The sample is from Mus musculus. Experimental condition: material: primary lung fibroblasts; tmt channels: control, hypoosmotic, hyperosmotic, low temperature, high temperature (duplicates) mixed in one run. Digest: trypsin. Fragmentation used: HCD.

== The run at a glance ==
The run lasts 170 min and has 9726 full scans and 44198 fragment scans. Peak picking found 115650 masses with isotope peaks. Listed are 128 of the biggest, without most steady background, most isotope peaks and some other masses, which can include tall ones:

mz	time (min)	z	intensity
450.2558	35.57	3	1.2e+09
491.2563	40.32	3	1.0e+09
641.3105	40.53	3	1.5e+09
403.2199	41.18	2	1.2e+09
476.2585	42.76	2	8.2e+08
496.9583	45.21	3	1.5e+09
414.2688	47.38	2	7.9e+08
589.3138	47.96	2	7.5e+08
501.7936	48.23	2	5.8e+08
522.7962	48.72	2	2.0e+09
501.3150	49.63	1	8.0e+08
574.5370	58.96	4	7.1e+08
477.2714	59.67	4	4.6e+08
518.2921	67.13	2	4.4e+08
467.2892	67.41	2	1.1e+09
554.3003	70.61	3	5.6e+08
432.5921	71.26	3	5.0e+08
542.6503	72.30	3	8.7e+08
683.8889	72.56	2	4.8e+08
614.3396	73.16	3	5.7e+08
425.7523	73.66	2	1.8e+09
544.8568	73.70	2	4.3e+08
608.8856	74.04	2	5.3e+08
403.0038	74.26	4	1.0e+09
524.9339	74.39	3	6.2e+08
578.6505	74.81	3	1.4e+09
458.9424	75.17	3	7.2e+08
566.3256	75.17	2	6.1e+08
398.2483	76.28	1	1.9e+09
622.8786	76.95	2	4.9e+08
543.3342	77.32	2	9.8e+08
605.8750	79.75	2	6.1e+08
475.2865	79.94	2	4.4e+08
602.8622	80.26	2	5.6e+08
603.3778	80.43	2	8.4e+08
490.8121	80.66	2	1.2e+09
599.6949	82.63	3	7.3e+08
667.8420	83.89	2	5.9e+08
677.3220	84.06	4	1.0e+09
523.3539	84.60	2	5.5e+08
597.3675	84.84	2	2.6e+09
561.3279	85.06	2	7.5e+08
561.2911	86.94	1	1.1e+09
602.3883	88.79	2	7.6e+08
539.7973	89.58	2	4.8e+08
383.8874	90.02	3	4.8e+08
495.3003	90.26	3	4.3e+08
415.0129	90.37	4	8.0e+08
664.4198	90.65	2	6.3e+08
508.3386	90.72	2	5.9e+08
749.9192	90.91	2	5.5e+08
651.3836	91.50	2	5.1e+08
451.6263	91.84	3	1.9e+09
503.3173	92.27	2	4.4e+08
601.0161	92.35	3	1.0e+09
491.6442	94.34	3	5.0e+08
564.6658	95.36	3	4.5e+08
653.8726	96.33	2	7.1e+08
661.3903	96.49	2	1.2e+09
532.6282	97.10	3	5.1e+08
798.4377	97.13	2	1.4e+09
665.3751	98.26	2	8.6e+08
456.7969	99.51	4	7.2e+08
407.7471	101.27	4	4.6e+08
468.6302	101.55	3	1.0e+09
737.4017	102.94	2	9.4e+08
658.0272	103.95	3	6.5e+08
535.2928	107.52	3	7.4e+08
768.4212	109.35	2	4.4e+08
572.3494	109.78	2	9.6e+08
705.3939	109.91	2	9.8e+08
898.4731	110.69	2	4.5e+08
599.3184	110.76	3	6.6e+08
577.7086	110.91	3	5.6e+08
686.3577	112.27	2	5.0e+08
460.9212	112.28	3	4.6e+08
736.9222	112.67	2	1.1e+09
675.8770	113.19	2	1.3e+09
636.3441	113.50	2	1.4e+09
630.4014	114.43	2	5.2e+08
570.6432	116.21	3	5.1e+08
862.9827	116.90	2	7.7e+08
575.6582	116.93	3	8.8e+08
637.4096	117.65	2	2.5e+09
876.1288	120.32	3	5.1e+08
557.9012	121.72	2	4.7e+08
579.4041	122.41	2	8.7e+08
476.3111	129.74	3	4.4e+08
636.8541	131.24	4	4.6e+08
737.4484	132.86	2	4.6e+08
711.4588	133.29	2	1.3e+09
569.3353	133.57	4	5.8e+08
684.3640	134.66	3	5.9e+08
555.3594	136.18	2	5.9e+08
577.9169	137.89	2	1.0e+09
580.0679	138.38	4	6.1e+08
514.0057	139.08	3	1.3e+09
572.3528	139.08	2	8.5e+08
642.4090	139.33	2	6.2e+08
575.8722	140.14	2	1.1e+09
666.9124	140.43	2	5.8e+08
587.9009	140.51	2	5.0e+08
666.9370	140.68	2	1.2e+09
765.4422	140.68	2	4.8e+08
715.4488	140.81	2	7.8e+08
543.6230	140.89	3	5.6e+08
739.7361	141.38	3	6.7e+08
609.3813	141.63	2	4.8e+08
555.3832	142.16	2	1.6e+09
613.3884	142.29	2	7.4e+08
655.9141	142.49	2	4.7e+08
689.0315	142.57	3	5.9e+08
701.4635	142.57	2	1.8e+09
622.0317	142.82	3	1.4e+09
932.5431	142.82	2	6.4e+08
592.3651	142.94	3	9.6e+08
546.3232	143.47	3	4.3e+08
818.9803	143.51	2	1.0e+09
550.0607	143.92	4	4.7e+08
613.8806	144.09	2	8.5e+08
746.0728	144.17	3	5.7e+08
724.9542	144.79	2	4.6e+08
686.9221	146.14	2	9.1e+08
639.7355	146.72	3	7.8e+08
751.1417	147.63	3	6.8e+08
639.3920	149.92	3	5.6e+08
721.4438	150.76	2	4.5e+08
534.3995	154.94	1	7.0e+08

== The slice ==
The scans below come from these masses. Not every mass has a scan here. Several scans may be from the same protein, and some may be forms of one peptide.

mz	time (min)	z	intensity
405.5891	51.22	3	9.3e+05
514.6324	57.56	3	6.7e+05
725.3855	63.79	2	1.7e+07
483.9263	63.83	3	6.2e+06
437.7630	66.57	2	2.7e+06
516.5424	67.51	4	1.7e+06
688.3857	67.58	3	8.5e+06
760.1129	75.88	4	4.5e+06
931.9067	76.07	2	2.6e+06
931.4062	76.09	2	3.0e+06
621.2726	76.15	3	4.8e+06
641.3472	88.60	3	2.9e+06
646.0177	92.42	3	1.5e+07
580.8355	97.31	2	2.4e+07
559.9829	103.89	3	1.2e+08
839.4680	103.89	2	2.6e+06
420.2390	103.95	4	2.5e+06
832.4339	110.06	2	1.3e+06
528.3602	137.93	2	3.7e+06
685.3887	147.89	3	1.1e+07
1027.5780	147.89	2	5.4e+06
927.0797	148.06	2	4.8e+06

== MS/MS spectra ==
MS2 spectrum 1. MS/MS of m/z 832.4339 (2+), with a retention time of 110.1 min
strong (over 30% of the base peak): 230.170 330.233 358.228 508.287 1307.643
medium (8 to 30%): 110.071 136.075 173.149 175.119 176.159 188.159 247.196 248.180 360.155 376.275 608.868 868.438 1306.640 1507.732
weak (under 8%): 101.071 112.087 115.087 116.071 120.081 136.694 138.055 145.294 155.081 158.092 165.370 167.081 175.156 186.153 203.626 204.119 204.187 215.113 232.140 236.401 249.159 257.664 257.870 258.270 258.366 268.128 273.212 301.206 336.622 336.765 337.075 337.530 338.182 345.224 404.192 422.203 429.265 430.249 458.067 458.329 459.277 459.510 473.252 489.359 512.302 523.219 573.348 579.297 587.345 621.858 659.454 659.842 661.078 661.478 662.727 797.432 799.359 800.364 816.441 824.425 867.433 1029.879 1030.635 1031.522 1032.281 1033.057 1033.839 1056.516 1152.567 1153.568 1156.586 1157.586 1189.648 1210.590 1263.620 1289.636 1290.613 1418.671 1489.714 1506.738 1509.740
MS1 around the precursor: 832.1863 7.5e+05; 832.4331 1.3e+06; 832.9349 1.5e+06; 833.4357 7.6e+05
Assigned peaks: {"175.12": "y1 +R", "232.14": "y2 +G", "345.22": "y3 +L", "508.29": "y4 +Y", "867.43": "y7 +PFD", "1152.57": "y10 +PST", "1306.64": "y12 +PG", "358.23": "b1 +[TMT6plex]-Q", "512.30": "b3 +PG", "797.43": "b6 +PST", "1156.59": "b9 +PFD", "158.09": "y1-NH3", "215.11": "y2-NH3", "330.23": "a1", "360.16": "PFD internal", "523.22": "PFDY internal", "101.07": "imm. Q", "112.09": "imm. R-NH3", "120.08": "imm. F", "136.08": "imm. Y", "230.17": "tag ion"}
Assignment: [TMT6plex]-QPGPSTPFDYLGR (confidence 0.99)
Protein: RelA-associated inhibitor (Ppp1r13l, Q5I1X5)

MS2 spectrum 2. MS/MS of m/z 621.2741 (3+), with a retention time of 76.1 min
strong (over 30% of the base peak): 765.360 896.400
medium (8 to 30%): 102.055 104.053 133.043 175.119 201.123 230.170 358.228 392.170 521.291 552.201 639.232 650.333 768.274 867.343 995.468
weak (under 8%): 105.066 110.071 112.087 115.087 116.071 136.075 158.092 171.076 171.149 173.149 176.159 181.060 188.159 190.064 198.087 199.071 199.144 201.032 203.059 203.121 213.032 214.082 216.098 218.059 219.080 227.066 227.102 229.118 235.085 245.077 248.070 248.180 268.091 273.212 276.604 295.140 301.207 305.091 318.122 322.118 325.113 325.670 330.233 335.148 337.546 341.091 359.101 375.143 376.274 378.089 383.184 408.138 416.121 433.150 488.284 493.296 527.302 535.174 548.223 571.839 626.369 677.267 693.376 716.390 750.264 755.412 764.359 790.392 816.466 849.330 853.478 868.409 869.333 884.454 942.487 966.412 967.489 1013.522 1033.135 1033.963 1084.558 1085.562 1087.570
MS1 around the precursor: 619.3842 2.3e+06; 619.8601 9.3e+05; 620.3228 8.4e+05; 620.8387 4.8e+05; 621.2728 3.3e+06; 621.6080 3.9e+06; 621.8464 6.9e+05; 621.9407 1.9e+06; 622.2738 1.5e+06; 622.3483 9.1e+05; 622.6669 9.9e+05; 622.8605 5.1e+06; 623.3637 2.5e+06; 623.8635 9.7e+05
Assigned peaks: {"175.12": "y1 +R", "335.15": "y2 +C[Carbamidomethyl]", "392.17": "y3 +G", "552.20": "y4 +C[Carbamidomethyl]", "276.60": "y4++", "639.23": "y5 +S", "768.27": "y6 +E", "867.34": "y7 +V", "966.41": "y8 +V", "358.23": "b1 +[TMT6plex]-Q", "521.29": "b2 +Y", "650.33": "b3 +E", "765.36": "b4 +D", "896.40": "b5 +M", "995.47": "b6 +V", "158.09": "y1-NH3", "318.12": "y2-NH3", "375.14": "y3-NH3", "535.17": "y4-NH3", "268.09": "y4-NH3++", "750.26": "y6-H2O", "849.33": "y7-H2O", "330.23": "a1", "493.30": "a2", "868.41": "a5", "171.15": "VV-CO internal", "190.06": "C[Carbamidomethyl]G-CO internal", "199.14": "VV internal", "201.12": "VE-CO internal", "218.06": "C[Carbamidomethyl]G internal", "227.07": "ED-H2O internal", "229.12": "VE internal", "245.08": "ED internal", "248.07": "SC[Carbamidomethyl] internal", "305.09": "SC[Carbamidomethyl]G internal", "378.09": "C[Carbamidomethyl]GC[Carbamidomethyl] internal", "408.14": "YED internal", "102.06": "imm. E", "104.05": "imm. M", "112.09": "imm. R-NH3", "133.04": "imm. C(cam)", "136.08": "imm. Y", "230.17": "tag ion"}
Assignment: [TMT6plex]-QYEDMVVESC[Carbamidomethyl]GC[Carbamidomethyl]R (confidence 0.99)
Protein: Growth/differentiation factor 6 (Gdf6, P43028) (or a close relative)
Apparently also in the isolation window: [TMT6plex]-APEVEELAR/2 at m/z 621.85, with y4 488.28, b3 527.30, b4 626.37, y6 716.39, b5 755.41, b6 884.45, y8 942.49

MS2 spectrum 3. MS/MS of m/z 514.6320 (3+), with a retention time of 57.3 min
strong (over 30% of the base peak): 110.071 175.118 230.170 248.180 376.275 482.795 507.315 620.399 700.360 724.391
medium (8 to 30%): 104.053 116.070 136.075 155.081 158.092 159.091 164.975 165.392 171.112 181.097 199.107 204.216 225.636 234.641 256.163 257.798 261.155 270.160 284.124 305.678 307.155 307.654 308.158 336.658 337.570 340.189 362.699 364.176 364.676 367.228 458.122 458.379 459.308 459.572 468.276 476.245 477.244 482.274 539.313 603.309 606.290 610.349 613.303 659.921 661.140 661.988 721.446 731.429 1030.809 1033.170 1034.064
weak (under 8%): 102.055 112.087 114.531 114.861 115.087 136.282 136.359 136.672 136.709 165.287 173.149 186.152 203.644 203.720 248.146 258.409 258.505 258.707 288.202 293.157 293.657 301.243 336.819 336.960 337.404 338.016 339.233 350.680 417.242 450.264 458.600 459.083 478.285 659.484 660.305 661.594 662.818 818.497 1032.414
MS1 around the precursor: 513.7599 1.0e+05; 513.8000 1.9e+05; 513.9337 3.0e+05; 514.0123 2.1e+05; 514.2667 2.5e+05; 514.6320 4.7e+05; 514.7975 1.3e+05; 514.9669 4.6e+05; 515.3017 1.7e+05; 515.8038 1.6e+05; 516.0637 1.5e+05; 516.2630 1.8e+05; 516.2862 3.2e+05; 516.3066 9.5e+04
Assigned peaks: {"376.28": "y1 +K[TMT6plex]", "507.32": "y2 +M", "620.40": "y3 +I", "721.45": "y4 +T", "818.50": "y5 +P", "367.23": "b1 +[TMT6plex]-H", "468.28": "b2 +T", "234.64": "b2++", "539.31": "b3 +A", "270.16": "b3++", "610.35": "b4 +A", "305.68": "b4++", "724.39": "b5 +N", "362.70": "b5++", "450.26": "b2-H2O", "225.64": "b2-H2O++", "261.16": "b3-H2O++", "339.23": "a1", "104.05": "imm. M", "110.07": "imm. H", "230.17": "tag ion"}
Assignment: [TMT6plex]-HTAANPTIMK[TMT6plex] (confidence 0.99)
Protein: Protein Smaug homolog 1 (Samd4a, Q8CBY1)

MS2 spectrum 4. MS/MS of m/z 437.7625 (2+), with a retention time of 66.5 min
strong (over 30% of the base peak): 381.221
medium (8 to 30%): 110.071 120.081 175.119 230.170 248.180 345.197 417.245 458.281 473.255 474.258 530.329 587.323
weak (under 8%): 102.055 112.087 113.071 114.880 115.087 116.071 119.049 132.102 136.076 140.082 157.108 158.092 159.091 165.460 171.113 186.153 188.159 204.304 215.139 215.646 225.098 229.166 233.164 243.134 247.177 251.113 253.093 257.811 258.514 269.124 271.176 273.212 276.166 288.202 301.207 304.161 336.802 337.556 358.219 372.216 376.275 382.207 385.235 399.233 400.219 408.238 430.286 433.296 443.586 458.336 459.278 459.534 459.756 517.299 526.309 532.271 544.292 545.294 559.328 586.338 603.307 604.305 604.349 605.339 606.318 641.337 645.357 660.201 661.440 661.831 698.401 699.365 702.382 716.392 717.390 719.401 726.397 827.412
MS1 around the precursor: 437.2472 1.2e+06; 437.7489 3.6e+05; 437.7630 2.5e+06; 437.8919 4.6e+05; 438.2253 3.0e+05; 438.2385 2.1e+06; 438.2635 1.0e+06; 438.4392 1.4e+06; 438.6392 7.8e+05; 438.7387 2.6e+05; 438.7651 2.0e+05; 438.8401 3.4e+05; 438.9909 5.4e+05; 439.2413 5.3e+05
Assigned peaks: none
Assignment: unidentified

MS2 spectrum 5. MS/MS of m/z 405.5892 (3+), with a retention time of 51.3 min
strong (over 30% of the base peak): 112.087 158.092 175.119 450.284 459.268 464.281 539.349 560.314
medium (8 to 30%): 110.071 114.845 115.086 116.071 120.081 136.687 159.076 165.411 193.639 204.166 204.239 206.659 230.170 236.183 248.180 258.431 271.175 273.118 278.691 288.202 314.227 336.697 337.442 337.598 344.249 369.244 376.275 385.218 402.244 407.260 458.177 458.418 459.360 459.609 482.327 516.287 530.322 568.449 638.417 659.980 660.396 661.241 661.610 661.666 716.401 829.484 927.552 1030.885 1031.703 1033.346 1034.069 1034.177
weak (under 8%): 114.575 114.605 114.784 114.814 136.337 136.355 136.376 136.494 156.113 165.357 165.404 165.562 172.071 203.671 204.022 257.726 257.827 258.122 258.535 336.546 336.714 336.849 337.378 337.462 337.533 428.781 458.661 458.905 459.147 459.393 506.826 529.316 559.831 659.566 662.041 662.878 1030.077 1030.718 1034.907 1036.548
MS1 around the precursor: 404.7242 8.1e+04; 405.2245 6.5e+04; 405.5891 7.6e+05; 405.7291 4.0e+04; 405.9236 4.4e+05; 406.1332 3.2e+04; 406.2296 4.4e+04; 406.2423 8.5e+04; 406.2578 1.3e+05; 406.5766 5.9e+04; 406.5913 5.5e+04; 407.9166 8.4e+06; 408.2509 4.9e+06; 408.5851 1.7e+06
Assigned peaks: {"175.12": "y1 +R", "288.20": "y2 +I", "402.24": "y3 +N", "459.27": "y4 +G", "560.31": "y5 +T", "716.40": "y7 +GV", "829.48": "y8 +L", "193.64": "b1++ +[TMT6plex]-R", "278.69": "b3++ +LG", "407.26": "b6++ +VTG", "927.55": "b7 +N", "464.28": "b7++", "158.09": "y1-NH3", "271.18": "y2-NH3", "385.22": "y3-NH3", "482.33": "b2-NH3", "539.35": "b3-NH3", "638.42": "b4-NH3", "159.08": "TG internal", "172.07": "GN internal", "273.12": "TGN internal", "112.09": "imm. R-NH3", "230.17": "tag ion"}
Assignment: [TMT6plex]-RLGVTGNIR (confidence 0.99)
Protein: Protein kinase C delta type (Prkcd, P28867)

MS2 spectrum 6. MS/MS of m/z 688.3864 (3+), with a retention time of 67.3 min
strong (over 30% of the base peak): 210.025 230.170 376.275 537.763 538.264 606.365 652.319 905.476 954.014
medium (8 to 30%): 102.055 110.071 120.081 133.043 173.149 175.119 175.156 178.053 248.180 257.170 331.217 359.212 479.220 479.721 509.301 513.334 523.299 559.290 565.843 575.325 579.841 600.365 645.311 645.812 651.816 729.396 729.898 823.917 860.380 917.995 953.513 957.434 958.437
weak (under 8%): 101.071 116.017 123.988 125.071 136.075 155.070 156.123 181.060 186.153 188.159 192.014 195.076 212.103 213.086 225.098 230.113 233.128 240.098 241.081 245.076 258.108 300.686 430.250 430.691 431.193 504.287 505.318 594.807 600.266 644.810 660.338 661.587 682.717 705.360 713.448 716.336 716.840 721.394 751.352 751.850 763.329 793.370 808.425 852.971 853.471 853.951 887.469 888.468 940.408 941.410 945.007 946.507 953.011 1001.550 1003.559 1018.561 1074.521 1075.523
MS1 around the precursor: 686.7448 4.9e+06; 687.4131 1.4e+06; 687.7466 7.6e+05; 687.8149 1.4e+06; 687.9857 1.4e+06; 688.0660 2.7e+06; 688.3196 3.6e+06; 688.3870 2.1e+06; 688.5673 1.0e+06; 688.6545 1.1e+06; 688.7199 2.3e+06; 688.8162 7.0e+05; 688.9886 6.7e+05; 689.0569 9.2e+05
Assigned peaks: {"376.28": "y1 +K[TMT6plex]", "505.32": "y2 +E", "606.37": "y3 +T", "721.39": "y4 +D", "808.43": "y5 +S", "905.48": "y6 +P", "1018.56": "y7 +L", "852.97": "y11++", "359.21": "b1 +[TMT6plex]-E", "430.25": "b2 +A", "559.29": "b3 +E", "523.30": "b5++ +EK[TMT6plex]", "579.84": "b6++ +L", "729.40": "b9++ +PSD", "887.47": "y6-H2O", "331.22": "a1", "682.72": "precursor-NH3+++", "102.06": "imm. E", "230.17": "tag ion", "729.90": "b9++ iso1", "853.47": "y11++ iso1"}
Assignment: [TMT6plex]-EAEEK[TMT6plex]LPSDTEK[TMT6plex] (confidence 0.99)
Protein: Reticulon-4 (Rtn4, Q99P72)
Apparently also in the isolation window: [TMT6plex]-RGEQC[Carbamidomethyl]VDIDEC[Carbamidomethyl]TVPPYC[Carbamidomethyl]HQR/4 at m/z 687.82, with y1 175.12, y4 600.27, y5 763.33, y6 860.38, y7 957.43, b7 1074.52

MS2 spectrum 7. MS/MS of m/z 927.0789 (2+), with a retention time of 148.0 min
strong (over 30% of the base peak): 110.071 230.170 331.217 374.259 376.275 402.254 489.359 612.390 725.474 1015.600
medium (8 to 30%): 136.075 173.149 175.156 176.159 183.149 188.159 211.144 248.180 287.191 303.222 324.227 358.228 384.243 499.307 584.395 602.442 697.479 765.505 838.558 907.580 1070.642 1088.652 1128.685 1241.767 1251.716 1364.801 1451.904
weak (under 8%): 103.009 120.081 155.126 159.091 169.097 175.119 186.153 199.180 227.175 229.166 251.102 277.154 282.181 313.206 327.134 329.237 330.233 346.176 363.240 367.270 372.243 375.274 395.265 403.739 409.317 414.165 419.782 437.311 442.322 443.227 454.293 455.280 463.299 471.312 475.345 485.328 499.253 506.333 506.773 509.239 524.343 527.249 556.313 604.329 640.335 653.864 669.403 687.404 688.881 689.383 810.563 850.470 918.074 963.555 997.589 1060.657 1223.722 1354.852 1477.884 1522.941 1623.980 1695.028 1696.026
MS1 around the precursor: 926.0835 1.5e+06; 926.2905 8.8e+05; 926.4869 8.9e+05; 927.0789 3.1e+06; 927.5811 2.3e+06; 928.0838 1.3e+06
Assigned peaks: {"376.28": "y1 +K[TMT6plex]", "489.36": "y2 +I", "602.44": "y3 +L", "765.51": "y4 +Y", "1015.60": "y6 +SY", "1128.69": "y7 +L", "1241.77": "y8 +L", "1354.85": "y9 +L", "1451.90": "y10 +P", "1522.94": "y11 +A", "331.22": "b1 +[TMT6plex]-T", "402.25": "b2 +A", "499.31": "b3 +P", "612.39": "b4 +L", "725.47": "b5 +L", "838.56": "b6 +L", "1088.65": "b8 +SY", "1251.72": "b9 +Y", "1364.80": "b10 +L", "1477.88": "b11 +I", "997.59": "y6-H2O", "384.24": "b2-H2O", "907.58": "b7-H2O", "1070.64": "b8-H2O", "303.22": "a1", "374.26": "a2", "471.31": "a3", "584.40": "a4", "697.48": "a5", "810.56": "a6", "1060.66": "a8", "1223.72": "a9", "918.07": "precursor-H2O++", "169.10": "AP internal", "183.15": "PL-CO internal", "199.18": "LL-CO internal", "211.14": "PL internal", "227.18": "LL internal", "251.10": "SY internal", "277.15": "YL internal", "282.18": "APL internal", "324.23": "PLL internal", "327.13": "YY internal", "395.27": "APLL internal", "414.17": "SYY internal", "437.31": "PLLL internal", "524.34": "PLLLS internal", "527.25": "LSYY internal", "687.40": "PLLLSY internal", "136.08": "imm. Y", "230.17": "tag ion"}
Assignment: [TMT6plex]-TAPLLLSYYLIK[TMT6plex] (confidence 0.99)
Protein: Nuclear pore complex protein Nup160 (Nup160, Q9Z0W3)

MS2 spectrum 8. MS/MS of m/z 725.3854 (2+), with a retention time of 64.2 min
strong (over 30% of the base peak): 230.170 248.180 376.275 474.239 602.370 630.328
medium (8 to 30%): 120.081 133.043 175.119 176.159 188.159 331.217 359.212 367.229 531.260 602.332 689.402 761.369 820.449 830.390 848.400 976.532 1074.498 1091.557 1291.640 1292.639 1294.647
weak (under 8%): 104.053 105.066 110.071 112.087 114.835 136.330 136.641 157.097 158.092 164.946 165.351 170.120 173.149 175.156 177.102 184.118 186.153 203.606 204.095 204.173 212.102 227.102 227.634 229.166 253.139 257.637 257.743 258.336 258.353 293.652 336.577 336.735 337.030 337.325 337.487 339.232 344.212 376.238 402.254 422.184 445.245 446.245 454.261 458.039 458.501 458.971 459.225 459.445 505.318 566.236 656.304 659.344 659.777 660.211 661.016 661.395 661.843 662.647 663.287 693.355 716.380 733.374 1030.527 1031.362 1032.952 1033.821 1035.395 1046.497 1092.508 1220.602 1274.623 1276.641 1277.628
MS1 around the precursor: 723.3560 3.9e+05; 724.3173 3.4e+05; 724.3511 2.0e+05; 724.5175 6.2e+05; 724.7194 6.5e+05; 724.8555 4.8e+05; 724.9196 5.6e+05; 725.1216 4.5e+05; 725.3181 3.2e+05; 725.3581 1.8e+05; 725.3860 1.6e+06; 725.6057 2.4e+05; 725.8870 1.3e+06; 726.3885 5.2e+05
Assigned peaks: {"376.28": "y1 +K[TMT6plex]", "505.32": "y2 +E", "602.37": "y3 +P", "689.40": "y4 +S", "820.45": "y5 +M", "976.53": "y7 +GV", "1091.56": "y8 +D", "359.21": "b1 +[TMT6plex]-E", "474.24": "b2 +D", "531.26": "b3 +G", "630.33": "b4 +V", "761.37": "b5 +M", "848.40": "b6 +S", "1074.50": "b8 +PE", "830.39": "b6-H2O", "331.22": "a1", "446.25": "a2", "602.33": "a4", "733.37": "a5", "1046.50": "a8", "716.38": "precursor-H2O++", "157.10": "GV internal", "227.10": "PE internal", "104.05": "imm. M", "230.17": "tag ion"}
Assignment: [TMT6plex]-EDGVMSPEK[TMT6plex] (confidence 0.99)
Protein: Reticulon-4 (Rtn4, Q99P72)

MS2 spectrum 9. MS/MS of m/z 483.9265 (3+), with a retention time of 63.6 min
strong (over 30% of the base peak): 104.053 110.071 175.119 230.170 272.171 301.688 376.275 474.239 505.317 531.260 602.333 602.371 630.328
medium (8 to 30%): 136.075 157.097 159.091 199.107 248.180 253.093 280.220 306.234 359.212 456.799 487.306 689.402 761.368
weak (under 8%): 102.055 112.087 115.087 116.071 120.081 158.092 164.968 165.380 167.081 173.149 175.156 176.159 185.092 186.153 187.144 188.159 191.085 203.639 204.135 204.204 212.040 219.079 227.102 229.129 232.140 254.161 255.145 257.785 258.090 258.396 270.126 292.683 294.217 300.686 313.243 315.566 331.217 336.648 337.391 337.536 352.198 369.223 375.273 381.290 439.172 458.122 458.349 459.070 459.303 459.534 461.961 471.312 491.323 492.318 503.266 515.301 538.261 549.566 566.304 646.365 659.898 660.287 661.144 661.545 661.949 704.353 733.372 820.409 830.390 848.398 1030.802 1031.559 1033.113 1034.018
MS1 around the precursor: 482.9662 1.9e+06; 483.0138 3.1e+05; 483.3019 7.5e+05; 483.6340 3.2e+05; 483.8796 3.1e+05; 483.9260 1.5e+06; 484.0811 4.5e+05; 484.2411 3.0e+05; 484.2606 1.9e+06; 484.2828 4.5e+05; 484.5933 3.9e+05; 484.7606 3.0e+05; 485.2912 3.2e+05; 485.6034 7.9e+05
Same neutral mass as scan 8, in a different charge state. The peaks in common include scan 8's b3, b4, b5, b6, y1, y2, y3 and y4.
Assigned peaks: {"376.28": "y1 +K[TMT6plex]", "505.32": "y2 +E", "602.37": "y3 +P", "301.69": "y3++", "689.40": "y4 +S", "359.21": "b1 +[TMT6plex]-E", "474.24": "b2 +D", "531.26": "b3 +G", "630.33": "b4 +V", "761.37": "b5 +M", "848.40": "b6 +S", "487.31": "y2-H2O", "292.68": "y3-H2O++", "830.39": "b6-H2O", "331.22": "a1", "503.27": "a3", "602.33": "a4", "733.37": "a5", "820.41": "a6", "157.10": "GV internal", "167.08": "SP-H2O internal", "185.09": "SP internal", "191.09": "MS-CO internal", "199.11": "PE-CO internal", "219.08": "MS internal", "227.10": "PE internal", "102.06": "imm. E", "104.05": "imm. M", "230.17": "tag ion"}
Assignment: [TMT6plex]-EDGVMSPEK[TMT6plex] (confidence 0.99)
Protein: Reticulon-4 (Rtn4, Q99P72)

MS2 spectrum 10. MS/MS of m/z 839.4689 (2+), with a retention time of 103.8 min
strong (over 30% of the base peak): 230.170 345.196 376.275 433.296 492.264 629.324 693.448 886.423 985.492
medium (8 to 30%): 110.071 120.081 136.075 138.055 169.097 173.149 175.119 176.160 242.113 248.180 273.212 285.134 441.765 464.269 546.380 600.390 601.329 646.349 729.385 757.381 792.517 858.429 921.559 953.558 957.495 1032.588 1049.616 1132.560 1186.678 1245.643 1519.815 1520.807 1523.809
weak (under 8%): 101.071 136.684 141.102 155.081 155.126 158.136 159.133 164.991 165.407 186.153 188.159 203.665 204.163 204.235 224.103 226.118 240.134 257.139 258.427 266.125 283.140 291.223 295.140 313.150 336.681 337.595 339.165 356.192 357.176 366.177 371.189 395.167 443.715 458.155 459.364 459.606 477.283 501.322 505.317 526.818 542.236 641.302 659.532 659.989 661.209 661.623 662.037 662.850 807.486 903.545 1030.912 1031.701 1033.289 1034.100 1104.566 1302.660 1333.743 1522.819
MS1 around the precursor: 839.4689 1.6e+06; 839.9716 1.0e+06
Assigned peaks: {"376.28": "y1 +K[TMT6plex]", "433.30": "y2 +G", "546.38": "y3 +L", "693.45": "y4 +F", "792.52": "y5 +V", "921.56": "y6 +E", "1049.62": "y7 +Q", "1186.68": "y8 +H", "1333.74": "y9 +F", "345.20": "b1 +[TMT6plex]-D", "492.26": "b2 +F", "629.32": "b3 +H", "757.38": "b4 +Q", "886.42": "b5 +E", "443.72": "b5++", "985.49": "b6 +V", "1132.56": "b7 +F", "1245.64": "b8 +L", "1302.66": "b9 +G", "903.55": "y6-H2O", "1032.59": "y7-NH3", "464.27": "a2", "601.33": "a3", "729.39": "a4", "858.43": "a5", "957.50": "a6", "1104.57": "a7", "257.14": "FH-CO internal", "266.13": "HQ internal", "285.13": "FH internal", "339.17": "QEV-H2O internal", "357.18": "QEV internal", "395.17": "HQE internal", "542.24": "FHQE internal", "101.07": "imm. Q", "110.07": "imm. H", "120.08": "imm. F", "230.17": "tag ion"}
Assignment: [TMT6plex]-DFHQEVFLGK[TMT6plex] (confidence 0.99)
Protein: 45 kDa calcium-binding protein (Sdf4, Q61112)

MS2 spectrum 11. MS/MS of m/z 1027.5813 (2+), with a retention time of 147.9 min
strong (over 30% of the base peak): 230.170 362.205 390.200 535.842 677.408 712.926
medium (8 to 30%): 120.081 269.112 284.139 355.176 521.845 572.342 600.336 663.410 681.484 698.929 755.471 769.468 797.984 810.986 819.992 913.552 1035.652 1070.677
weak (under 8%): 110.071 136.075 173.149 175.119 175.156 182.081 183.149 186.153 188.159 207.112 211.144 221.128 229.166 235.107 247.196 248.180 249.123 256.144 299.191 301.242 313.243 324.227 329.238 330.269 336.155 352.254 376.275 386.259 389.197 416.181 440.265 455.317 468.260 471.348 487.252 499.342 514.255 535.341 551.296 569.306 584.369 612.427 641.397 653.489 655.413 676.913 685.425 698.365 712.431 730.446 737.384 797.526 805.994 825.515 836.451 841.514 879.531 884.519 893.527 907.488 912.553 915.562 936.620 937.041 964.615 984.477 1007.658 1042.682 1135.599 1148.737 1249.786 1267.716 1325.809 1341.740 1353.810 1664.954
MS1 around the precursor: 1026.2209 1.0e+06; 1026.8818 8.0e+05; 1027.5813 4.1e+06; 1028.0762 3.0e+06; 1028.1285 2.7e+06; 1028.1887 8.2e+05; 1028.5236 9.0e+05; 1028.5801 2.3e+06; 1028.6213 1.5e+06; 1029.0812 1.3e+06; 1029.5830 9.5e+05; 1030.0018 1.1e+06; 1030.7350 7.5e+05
Assigned peaks: {"182.08": "y1 +Y", "269.11": "y2 +S", "416.18": "y3 +F", "984.48": "y8", "1341.74": "y9 +K[TMT6plex]", "1664.95": "y12 +PLL", "390.20": "b1 +[TMT6plex]-C[Carbamidomethyl]", "487.25": "b2 +P", "600.34": "b3 +L", "1070.68": "b5 +LK[TMT6plex]", "584.37": "b6++ +P", "1353.81": "b7 +W", "677.41": "b7++", "712.93": "b8++ +A", "769.47": "b9++ +L", "819.99": "b10++ +T", "893.53": "b11++ +F", "937.04": "b12++ +S", "810.99": "b10-H2O++", "884.52": "b11-H2O++", "362.21": "a1", "572.34": "a3", "1042.68": "a5", "1325.81": "a7", "183.15": "PL-CO internal", "207.11": "FS-CO internal", "211.14": "PL internal", "221.13": "TF-CO internal", "235.11": "FS internal", "249.12": "TF internal", "256.14": "PW-CO internal", "284.14": "PW internal", "324.23": "PLL internal", "336.16": "TFS internal", "355.18": "PWA internal", "455.32": "K[TMT6plex]P internal", "468.26": "PWAL internal", "471.35": "LK[TMT6plex] internal", "569.31": "PWALT internal", "641.40": "K[TMT6plex]PW internal", "681.48": "PLLK[TMT6plex] internal", "712.43": "K[TMT6plex]PWA internal", "964.62": "PLLK[TMT6plex]PW internal", "120.08": "imm. F", "136.08": "imm. Y", "230.17": "tag ion"}
Assignment: [TMT6plex]-C[Carbamidomethyl]PLLK[TMT6plex]PWALTFSY (confidence 0.99)
Protein: Fructose-bisphosphate aldolase A (Aldoa, P05064)

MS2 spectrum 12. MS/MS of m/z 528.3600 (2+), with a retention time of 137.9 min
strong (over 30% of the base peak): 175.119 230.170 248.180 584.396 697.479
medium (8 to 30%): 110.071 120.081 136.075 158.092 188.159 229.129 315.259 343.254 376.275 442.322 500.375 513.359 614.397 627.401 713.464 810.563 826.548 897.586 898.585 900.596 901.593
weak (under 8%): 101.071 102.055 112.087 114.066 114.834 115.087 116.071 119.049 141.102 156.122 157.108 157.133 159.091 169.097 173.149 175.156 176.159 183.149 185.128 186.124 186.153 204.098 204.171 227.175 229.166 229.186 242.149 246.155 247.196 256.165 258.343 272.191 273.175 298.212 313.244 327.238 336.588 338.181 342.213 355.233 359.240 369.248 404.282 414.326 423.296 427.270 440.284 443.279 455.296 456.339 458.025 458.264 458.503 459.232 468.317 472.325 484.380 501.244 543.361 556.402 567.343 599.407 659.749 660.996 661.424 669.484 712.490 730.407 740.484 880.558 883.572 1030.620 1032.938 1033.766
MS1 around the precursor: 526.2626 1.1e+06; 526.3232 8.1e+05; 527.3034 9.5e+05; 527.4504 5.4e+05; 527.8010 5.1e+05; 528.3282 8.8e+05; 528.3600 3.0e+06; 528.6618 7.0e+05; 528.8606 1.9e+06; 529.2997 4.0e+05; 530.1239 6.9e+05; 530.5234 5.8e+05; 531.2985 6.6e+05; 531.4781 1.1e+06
Assigned peaks: {"175.12": "y1 +R", "246.16": "y2 +A", "359.24": "y3 +L", "472.33": "y4 +L", "543.36": "y5 +A", "614.40": "y6 +A", "713.46": "y7 +V", "343.25": "b1 +[TMT6plex]-L", "442.32": "b2 +V", "513.36": "b3 +A", "584.40": "b4 +A", "697.48": "b5 +L", "810.56": "b6 +L", "157.11": "y1-H2O", "158.09": "y1-NH3", "229.13": "y2-NH3", "342.21": "y3-NH3", "455.30": "y4-NH3", "315.26": "a1", "414.33": "a2", "556.40": "a4", "669.48": "a5", "242.15": "VAA internal", "256.17": "AAL internal", "298.21": "ALL internal", "355.23": "VAAL internal", "369.25": "AALL internal", "112.09": "imm. R-NH3", "230.17": "tag ion"}
Assignment: [TMT6plex]-LVAALLAR (confidence 0.99)
Protein: RNA polymerase II-associated protein 1 (Rpap1, Q80TE0)

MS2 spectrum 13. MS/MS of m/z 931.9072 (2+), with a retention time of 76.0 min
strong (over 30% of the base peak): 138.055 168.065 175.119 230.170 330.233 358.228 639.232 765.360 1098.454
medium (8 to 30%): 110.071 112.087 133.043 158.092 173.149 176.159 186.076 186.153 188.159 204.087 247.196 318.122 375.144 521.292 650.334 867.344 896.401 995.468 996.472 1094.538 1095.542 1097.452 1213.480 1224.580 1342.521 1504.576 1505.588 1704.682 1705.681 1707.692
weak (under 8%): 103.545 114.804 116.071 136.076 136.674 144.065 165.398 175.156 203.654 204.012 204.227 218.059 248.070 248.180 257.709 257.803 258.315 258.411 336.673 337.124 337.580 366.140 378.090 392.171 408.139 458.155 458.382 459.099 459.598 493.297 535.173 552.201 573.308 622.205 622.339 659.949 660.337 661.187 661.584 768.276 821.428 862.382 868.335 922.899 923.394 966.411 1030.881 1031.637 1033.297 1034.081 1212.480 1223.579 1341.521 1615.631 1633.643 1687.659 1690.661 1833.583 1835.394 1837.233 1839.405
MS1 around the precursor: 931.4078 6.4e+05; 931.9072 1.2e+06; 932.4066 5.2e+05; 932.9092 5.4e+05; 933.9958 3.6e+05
Assigned peaks: {"175.12": "y1 +R", "392.17": "y3 +GC[Carbamidomethyl]", "552.20": "y4 +C[Carbamidomethyl]", "639.23": "y5 +S", "768.28": "y6 +E", "867.34": "y7 +V", "966.41": "y8 +V", "1097.45": "y9 +M", "1212.48": "y10 +D", "1341.52": "y11 +E", "1504.58": "y12 +Y", "358.23": "b1 +[TMT6plex]-Q", "521.29": "b2 +Y", "650.33": "b3 +E", "765.36": "b4 +D", "896.40": "b5 +M", "995.47": "b6 +V", "1094.54": "b7 +V", "1223.58": "b8 +E", "158.09": "y1-NH3", "318.12": "y2-NH3", "375.14": "y3-NH3", "535.17": "y4-NH3", "622.21": "y5-NH3", "330.23": "a1", "493.30": "a2", "622.34": "a3", "922.90": "precursor-NH3++", "378.09": "C[Carbamidomethyl]GC[Carbamidomethyl] internal", "408.14": "YED internal", "112.09": "imm. R-NH3", "133.04": "imm. C(cam)", "136.08": "imm. Y", "230.17": "tag ion", "923.39": "precursor-NH3++ iso1", "996.47": "b6 iso1", "1095.54": "b7 iso1", "1098.45": "y9 iso1", "1213.48": "y10 iso1", "1224.58": "b8 iso1", "1342.52": "y11 iso1", "1505.59": "y12 iso1"}
Assignment: [TMT6plex]-QYEDMVVESC[Carbamidomethyl]GC[Carbamidomethyl]R at M+1 (confidence 0.99)
Protein: Growth/differentiation factor 6 (Gdf6, P43028) (or a close relative)

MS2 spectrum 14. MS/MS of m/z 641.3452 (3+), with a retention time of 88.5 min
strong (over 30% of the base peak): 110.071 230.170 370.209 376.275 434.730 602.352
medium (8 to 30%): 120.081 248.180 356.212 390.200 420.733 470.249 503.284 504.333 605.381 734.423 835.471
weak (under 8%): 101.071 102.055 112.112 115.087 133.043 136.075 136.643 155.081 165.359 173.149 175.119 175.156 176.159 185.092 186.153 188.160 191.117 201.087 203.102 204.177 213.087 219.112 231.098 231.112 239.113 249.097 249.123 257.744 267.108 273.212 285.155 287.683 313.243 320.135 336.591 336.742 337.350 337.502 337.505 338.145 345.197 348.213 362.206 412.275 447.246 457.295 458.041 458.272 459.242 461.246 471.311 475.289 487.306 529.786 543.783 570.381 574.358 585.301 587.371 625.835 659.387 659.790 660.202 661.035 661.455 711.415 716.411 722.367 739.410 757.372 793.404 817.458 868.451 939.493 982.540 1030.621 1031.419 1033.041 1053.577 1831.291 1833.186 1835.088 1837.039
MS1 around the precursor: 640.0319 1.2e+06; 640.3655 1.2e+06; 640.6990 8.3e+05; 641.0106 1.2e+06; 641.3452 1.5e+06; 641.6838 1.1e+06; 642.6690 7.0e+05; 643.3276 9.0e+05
Assigned peaks: {"376.28": "y1 +K[TMT6plex]", "504.33": "y2 +Q", "605.38": "y3 +T", "734.42": "y4 +E", "835.47": "y5 +T", "982.54": "y6 +F", "1053.58": "y7 +A", "390.20": "b1 +[TMT6plex]-C[Carbamidomethyl]", "503.28": "b2 +L", "602.35": "b3 +V", "739.41": "b4 +H", "370.21": "b4++", "868.45": "b5 +E", "434.73": "b5++", "939.49": "b6 +A", "470.25": "b6++", "543.78": "b7++ +F", "487.31": "y2-NH3", "587.37": "y3-H2O", "716.41": "y4-H2O", "817.46": "y5-H2O", "461.25": "b6-H2O++", "585.30": "b8-H2O++", "362.21": "a1", "475.29": "a2", "574.36": "a3", "711.42": "a4", "191.12": "AF-CO internal", "201.09": "EA internal", "203.10": "TE-CO internal", "213.09": "TE-H2O internal", "219.11": "AF internal", "231.10": "TE internal", "231.11": "FT-H2O internal", "239.11": "HE-CO internal", "249.10": "HE-H2O internal", "249.12": "FT internal", "267.11": "HE internal", "320.14": "HEA-H2O internal", "338.15": "HEA internal", "101.07": "imm. Q", "102.06": "imm. E", "110.07": "imm. H", "120.08": "imm. F", "133.04": "imm. C(cam)", "230.17": "tag ion"}
Assignment: [TMT6plex]-C[Carbamidomethyl]LVHEAFTETQK[TMT6plex] at M+1 (confidence 0.99)
Protein: Protein Smaug homolog 1 (Samd4a, Q8CBY1)

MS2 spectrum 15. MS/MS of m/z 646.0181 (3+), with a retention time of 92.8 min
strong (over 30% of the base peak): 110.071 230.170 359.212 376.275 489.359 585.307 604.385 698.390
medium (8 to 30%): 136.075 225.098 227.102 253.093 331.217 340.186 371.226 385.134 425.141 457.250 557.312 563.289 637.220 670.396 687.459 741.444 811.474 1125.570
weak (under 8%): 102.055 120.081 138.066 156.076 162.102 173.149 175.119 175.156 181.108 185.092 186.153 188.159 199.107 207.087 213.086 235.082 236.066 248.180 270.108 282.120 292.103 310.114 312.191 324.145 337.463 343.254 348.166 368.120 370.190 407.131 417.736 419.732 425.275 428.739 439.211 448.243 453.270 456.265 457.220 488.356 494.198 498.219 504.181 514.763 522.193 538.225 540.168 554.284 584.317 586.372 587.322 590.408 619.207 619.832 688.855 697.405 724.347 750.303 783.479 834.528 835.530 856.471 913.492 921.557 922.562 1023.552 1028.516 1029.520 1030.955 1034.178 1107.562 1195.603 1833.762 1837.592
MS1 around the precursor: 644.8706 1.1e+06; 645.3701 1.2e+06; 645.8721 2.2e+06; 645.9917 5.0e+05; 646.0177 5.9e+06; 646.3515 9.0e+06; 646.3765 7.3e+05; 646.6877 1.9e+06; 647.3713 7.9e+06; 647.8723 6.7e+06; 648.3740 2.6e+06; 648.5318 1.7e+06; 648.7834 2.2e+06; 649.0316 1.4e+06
Assigned peaks: {"376.28": "y1 +K[TMT6plex]", "489.36": "y2 +L", "604.39": "y3 +D", "741.44": "y4 +H", "371.23": "y4++", "856.47": "y5 +D", "428.74": "y5++", "913.49": "y6 +G", "457.25": "y6++", "1028.52": "y7 +D", "514.76": "y7++", "1125.57": "y8 +P", "563.29": "y8++", "619.83": "y9++ +L", "359.21": "b1 +[TMT6plex]-E", "456.27": "b2 +P", "585.31": "b3 +E", "698.39": "b4 +I", "811.47": "b5 +L", "1023.55": "b7 +PD", "1195.60": "b9 +GD", "724.35": "b11++ +HD", "586.37": "y3-H2O", "419.73": "y5-H2O++", "448.24": "y6-H2O++", "1107.56": "y8-H2O", "554.28": "y8-H2O++", "331.22": "a1", "557.31": "a3", "670.40": "a4", "783.48": "a5", "185.09": "PD-CO internal", "199.11": "PE-CO internal", "213.09": "PD internal", "225.10": "DH-CO internal", "227.10": "PE internal", "253.09": "DH internal", "270.11": "PDG internal", "310.11": "GDH internal", "340.19": "PEI internal", "368.12": "DHD internal", "385.13": "PDGD internal", "425.14": "DGDH internal", "453.27": "PEIL internal", "522.19": "PDGDH internal", "637.22": "PDGDHD internal", "102.06": "imm. E", "110.07": "imm. H", "230.17": "tag ion", "1029.52": "y7 iso1"}
Assignment: [TMT6plex]-EPEILPDGDHDLK[TMT6plex] (confidence 0.99)
Protein: Fructose-bisphosphate aldolase A (Aldoa, P05064) (or a close relative)

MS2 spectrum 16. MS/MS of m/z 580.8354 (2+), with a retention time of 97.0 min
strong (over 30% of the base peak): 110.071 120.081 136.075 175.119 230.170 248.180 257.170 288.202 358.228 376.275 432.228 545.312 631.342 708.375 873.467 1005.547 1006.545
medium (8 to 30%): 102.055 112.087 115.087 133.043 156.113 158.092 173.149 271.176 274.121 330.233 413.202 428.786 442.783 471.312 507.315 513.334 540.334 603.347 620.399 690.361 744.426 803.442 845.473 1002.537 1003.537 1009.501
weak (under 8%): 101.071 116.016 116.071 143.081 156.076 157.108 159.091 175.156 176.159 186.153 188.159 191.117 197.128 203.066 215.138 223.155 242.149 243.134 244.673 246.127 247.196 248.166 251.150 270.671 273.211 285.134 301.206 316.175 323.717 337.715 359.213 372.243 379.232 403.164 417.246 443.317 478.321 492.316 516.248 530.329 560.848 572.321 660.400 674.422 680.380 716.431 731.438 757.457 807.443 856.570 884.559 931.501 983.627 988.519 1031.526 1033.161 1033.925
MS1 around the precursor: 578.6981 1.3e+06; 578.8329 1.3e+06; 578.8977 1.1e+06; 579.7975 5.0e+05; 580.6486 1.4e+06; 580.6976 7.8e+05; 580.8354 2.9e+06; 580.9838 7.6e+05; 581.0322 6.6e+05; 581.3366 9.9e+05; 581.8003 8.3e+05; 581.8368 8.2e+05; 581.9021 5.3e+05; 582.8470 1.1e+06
Assigned peaks: {"175.12": "y1 +R", "288.20": "y2 +L", "417.25": "y3 +E", "530.33": "y4 +L", "690.36": "y5 +C[Carbamidomethyl]", "803.44": "y6 +L", "358.23": "b1 +[TMT6plex]-Q", "471.31": "b2 +L", "631.34": "b3 +C[Carbamidomethyl]", "744.43": "b4 +L", "873.47": "b5 +E", "157.11": "y1-H2O", "158.09": "y1-NH3", "271.18": "y2-NH3", "330.23": "a1", "443.32": "a2", "603.35": "a3", "716.43": "a4", "845.47": "a5", "572.32": "precursor-NH3++", "403.16": "C[Carbamidomethyl]LE internal", "516.25": "LC[Carbamidomethyl]LE internal", "101.07": "imm. Q", "102.06": "imm. E", "112.09": "imm. R-NH3", "133.04": "imm. C(cam)", "230.17": "tag ion"}
Assignment: [TMT6plex]-QLC[Carbamidomethyl]LELR (confidence 0.99)
Protein: Growth/differentiation factor 6 (Gdf6, P43028)
Apparently also in the isolation window: [TMT6plex]-SDLYVSDAFHK[TMT6plex]/3 at m/z 580.65, with y1 376.28, b2 432.23, y2 513.33, b3 545.31, y3 660.40, b4 708.38, y4 731.44, b5 807.44, b7 1009.50

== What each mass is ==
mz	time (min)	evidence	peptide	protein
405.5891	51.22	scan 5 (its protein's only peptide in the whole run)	[TMT6plex]-RLGVTGNIR	Prkcd (rests on one peptide)
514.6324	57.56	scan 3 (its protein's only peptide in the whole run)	[TMT6plex]-HTAANPTIMK[TMT6plex]	Samd4a (rests on one peptide)
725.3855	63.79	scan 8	[TMT6plex]-EDGVMSPEK[TMT6plex]	Rtn4
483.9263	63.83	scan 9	[TMT6plex]-EDGVMSPEK[TMT6plex]	Rtn4
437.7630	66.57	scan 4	not assigned	-
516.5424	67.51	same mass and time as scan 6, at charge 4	[TMT6plex]-EAEEK[TMT6plex]LPSDTEK[TMT6plex]	Rtn4
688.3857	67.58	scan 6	[TMT6plex]-EAEEK[TMT6plex]LPSDTEK[TMT6plex]	Rtn4
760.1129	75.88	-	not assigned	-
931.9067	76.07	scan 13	[TMT6plex]-QYEDMVVESC[Carbamidomethyl]GC[Carbamidomethyl]R at M+1	Gdf6 (or a close relative)
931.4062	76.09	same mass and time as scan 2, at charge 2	[TMT6plex]-QYEDMVVESC[Carbamidomethyl]GC[Carbamidomethyl]R	Gdf6 (or a close relative)
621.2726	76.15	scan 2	[TMT6plex]-QYEDMVVESC[Carbamidomethyl]GC[Carbamidomethyl]R	Gdf6 (or a close relative)
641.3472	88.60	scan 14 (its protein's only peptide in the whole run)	[TMT6plex]-C[Carbamidomethyl]LVHEAFTETQK[TMT6plex] at M+1	Samd4a (rests on one peptide)
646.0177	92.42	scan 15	[TMT6plex]-EPEILPDGDHDLK[TMT6plex]	Aldoa (or a close relative)
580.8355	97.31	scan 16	[TMT6plex]-QLC[Carbamidomethyl]LELR	Gdf6
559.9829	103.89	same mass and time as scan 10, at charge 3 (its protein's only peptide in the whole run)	[TMT6plex]-DFHQEVFLGK[TMT6plex]	Sdf4 (rests on one peptide)
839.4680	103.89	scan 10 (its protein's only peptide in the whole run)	[TMT6plex]-DFHQEVFLGK[TMT6plex]	Sdf4 (rests on one peptide)
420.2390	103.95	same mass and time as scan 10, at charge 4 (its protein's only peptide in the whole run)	[TMT6plex]-DFHQEVFLGK[TMT6plex]	Sdf4 (rests on one peptide)
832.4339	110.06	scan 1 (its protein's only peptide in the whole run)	[TMT6plex]-QPGPSTPFDYLGR	Ppp1r13l (rests on one peptide)
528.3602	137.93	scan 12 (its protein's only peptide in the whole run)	[TMT6plex]-LVAALLAR	Rpap1 (rests on one peptide)
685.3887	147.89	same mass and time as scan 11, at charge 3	[TMT6plex]-C[Carbamidomethyl]PLLK[TMT6plex]PWALTFSY	Aldoa
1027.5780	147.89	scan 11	[TMT6plex]-C[Carbamidomethyl]PLLK[TMT6plex]PWALTFSY	Aldoa
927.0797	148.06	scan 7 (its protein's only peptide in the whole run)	[TMT6plex]-TAPLLLSYYLIK[TMT6plex]	Nup160 (rests on one peptide)

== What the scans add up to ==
- Scans 2, 13 and 16: 2 peptides of Growth/differentiation factor 6 (Gdf6, P43028). These scans cover residues 231-237 and 442-454 of its 454 residues. 1 of the peptides could also come from a close relative.
- Scans 3 and 14: 2 peptides of Protein Smaug homolog 1 (Samd4a, Q8CBY1). These scans cover residues 521-532 and 619-628 of its 711 residues.
- Scans 6, 8 and 9: 2 peptides of Reticulon-4 (Rtn4, Q99P72). These scans cover residues 339-347 and 946-957 of its 1162 residues.
- Scans 11 and 15: 2 peptides of Fructose-bisphosphate aldolase A (Aldoa, P05064). These scans cover residues 188-200 and 290-302 of its 364 residues. 1 of the peptides could also come from a close relative.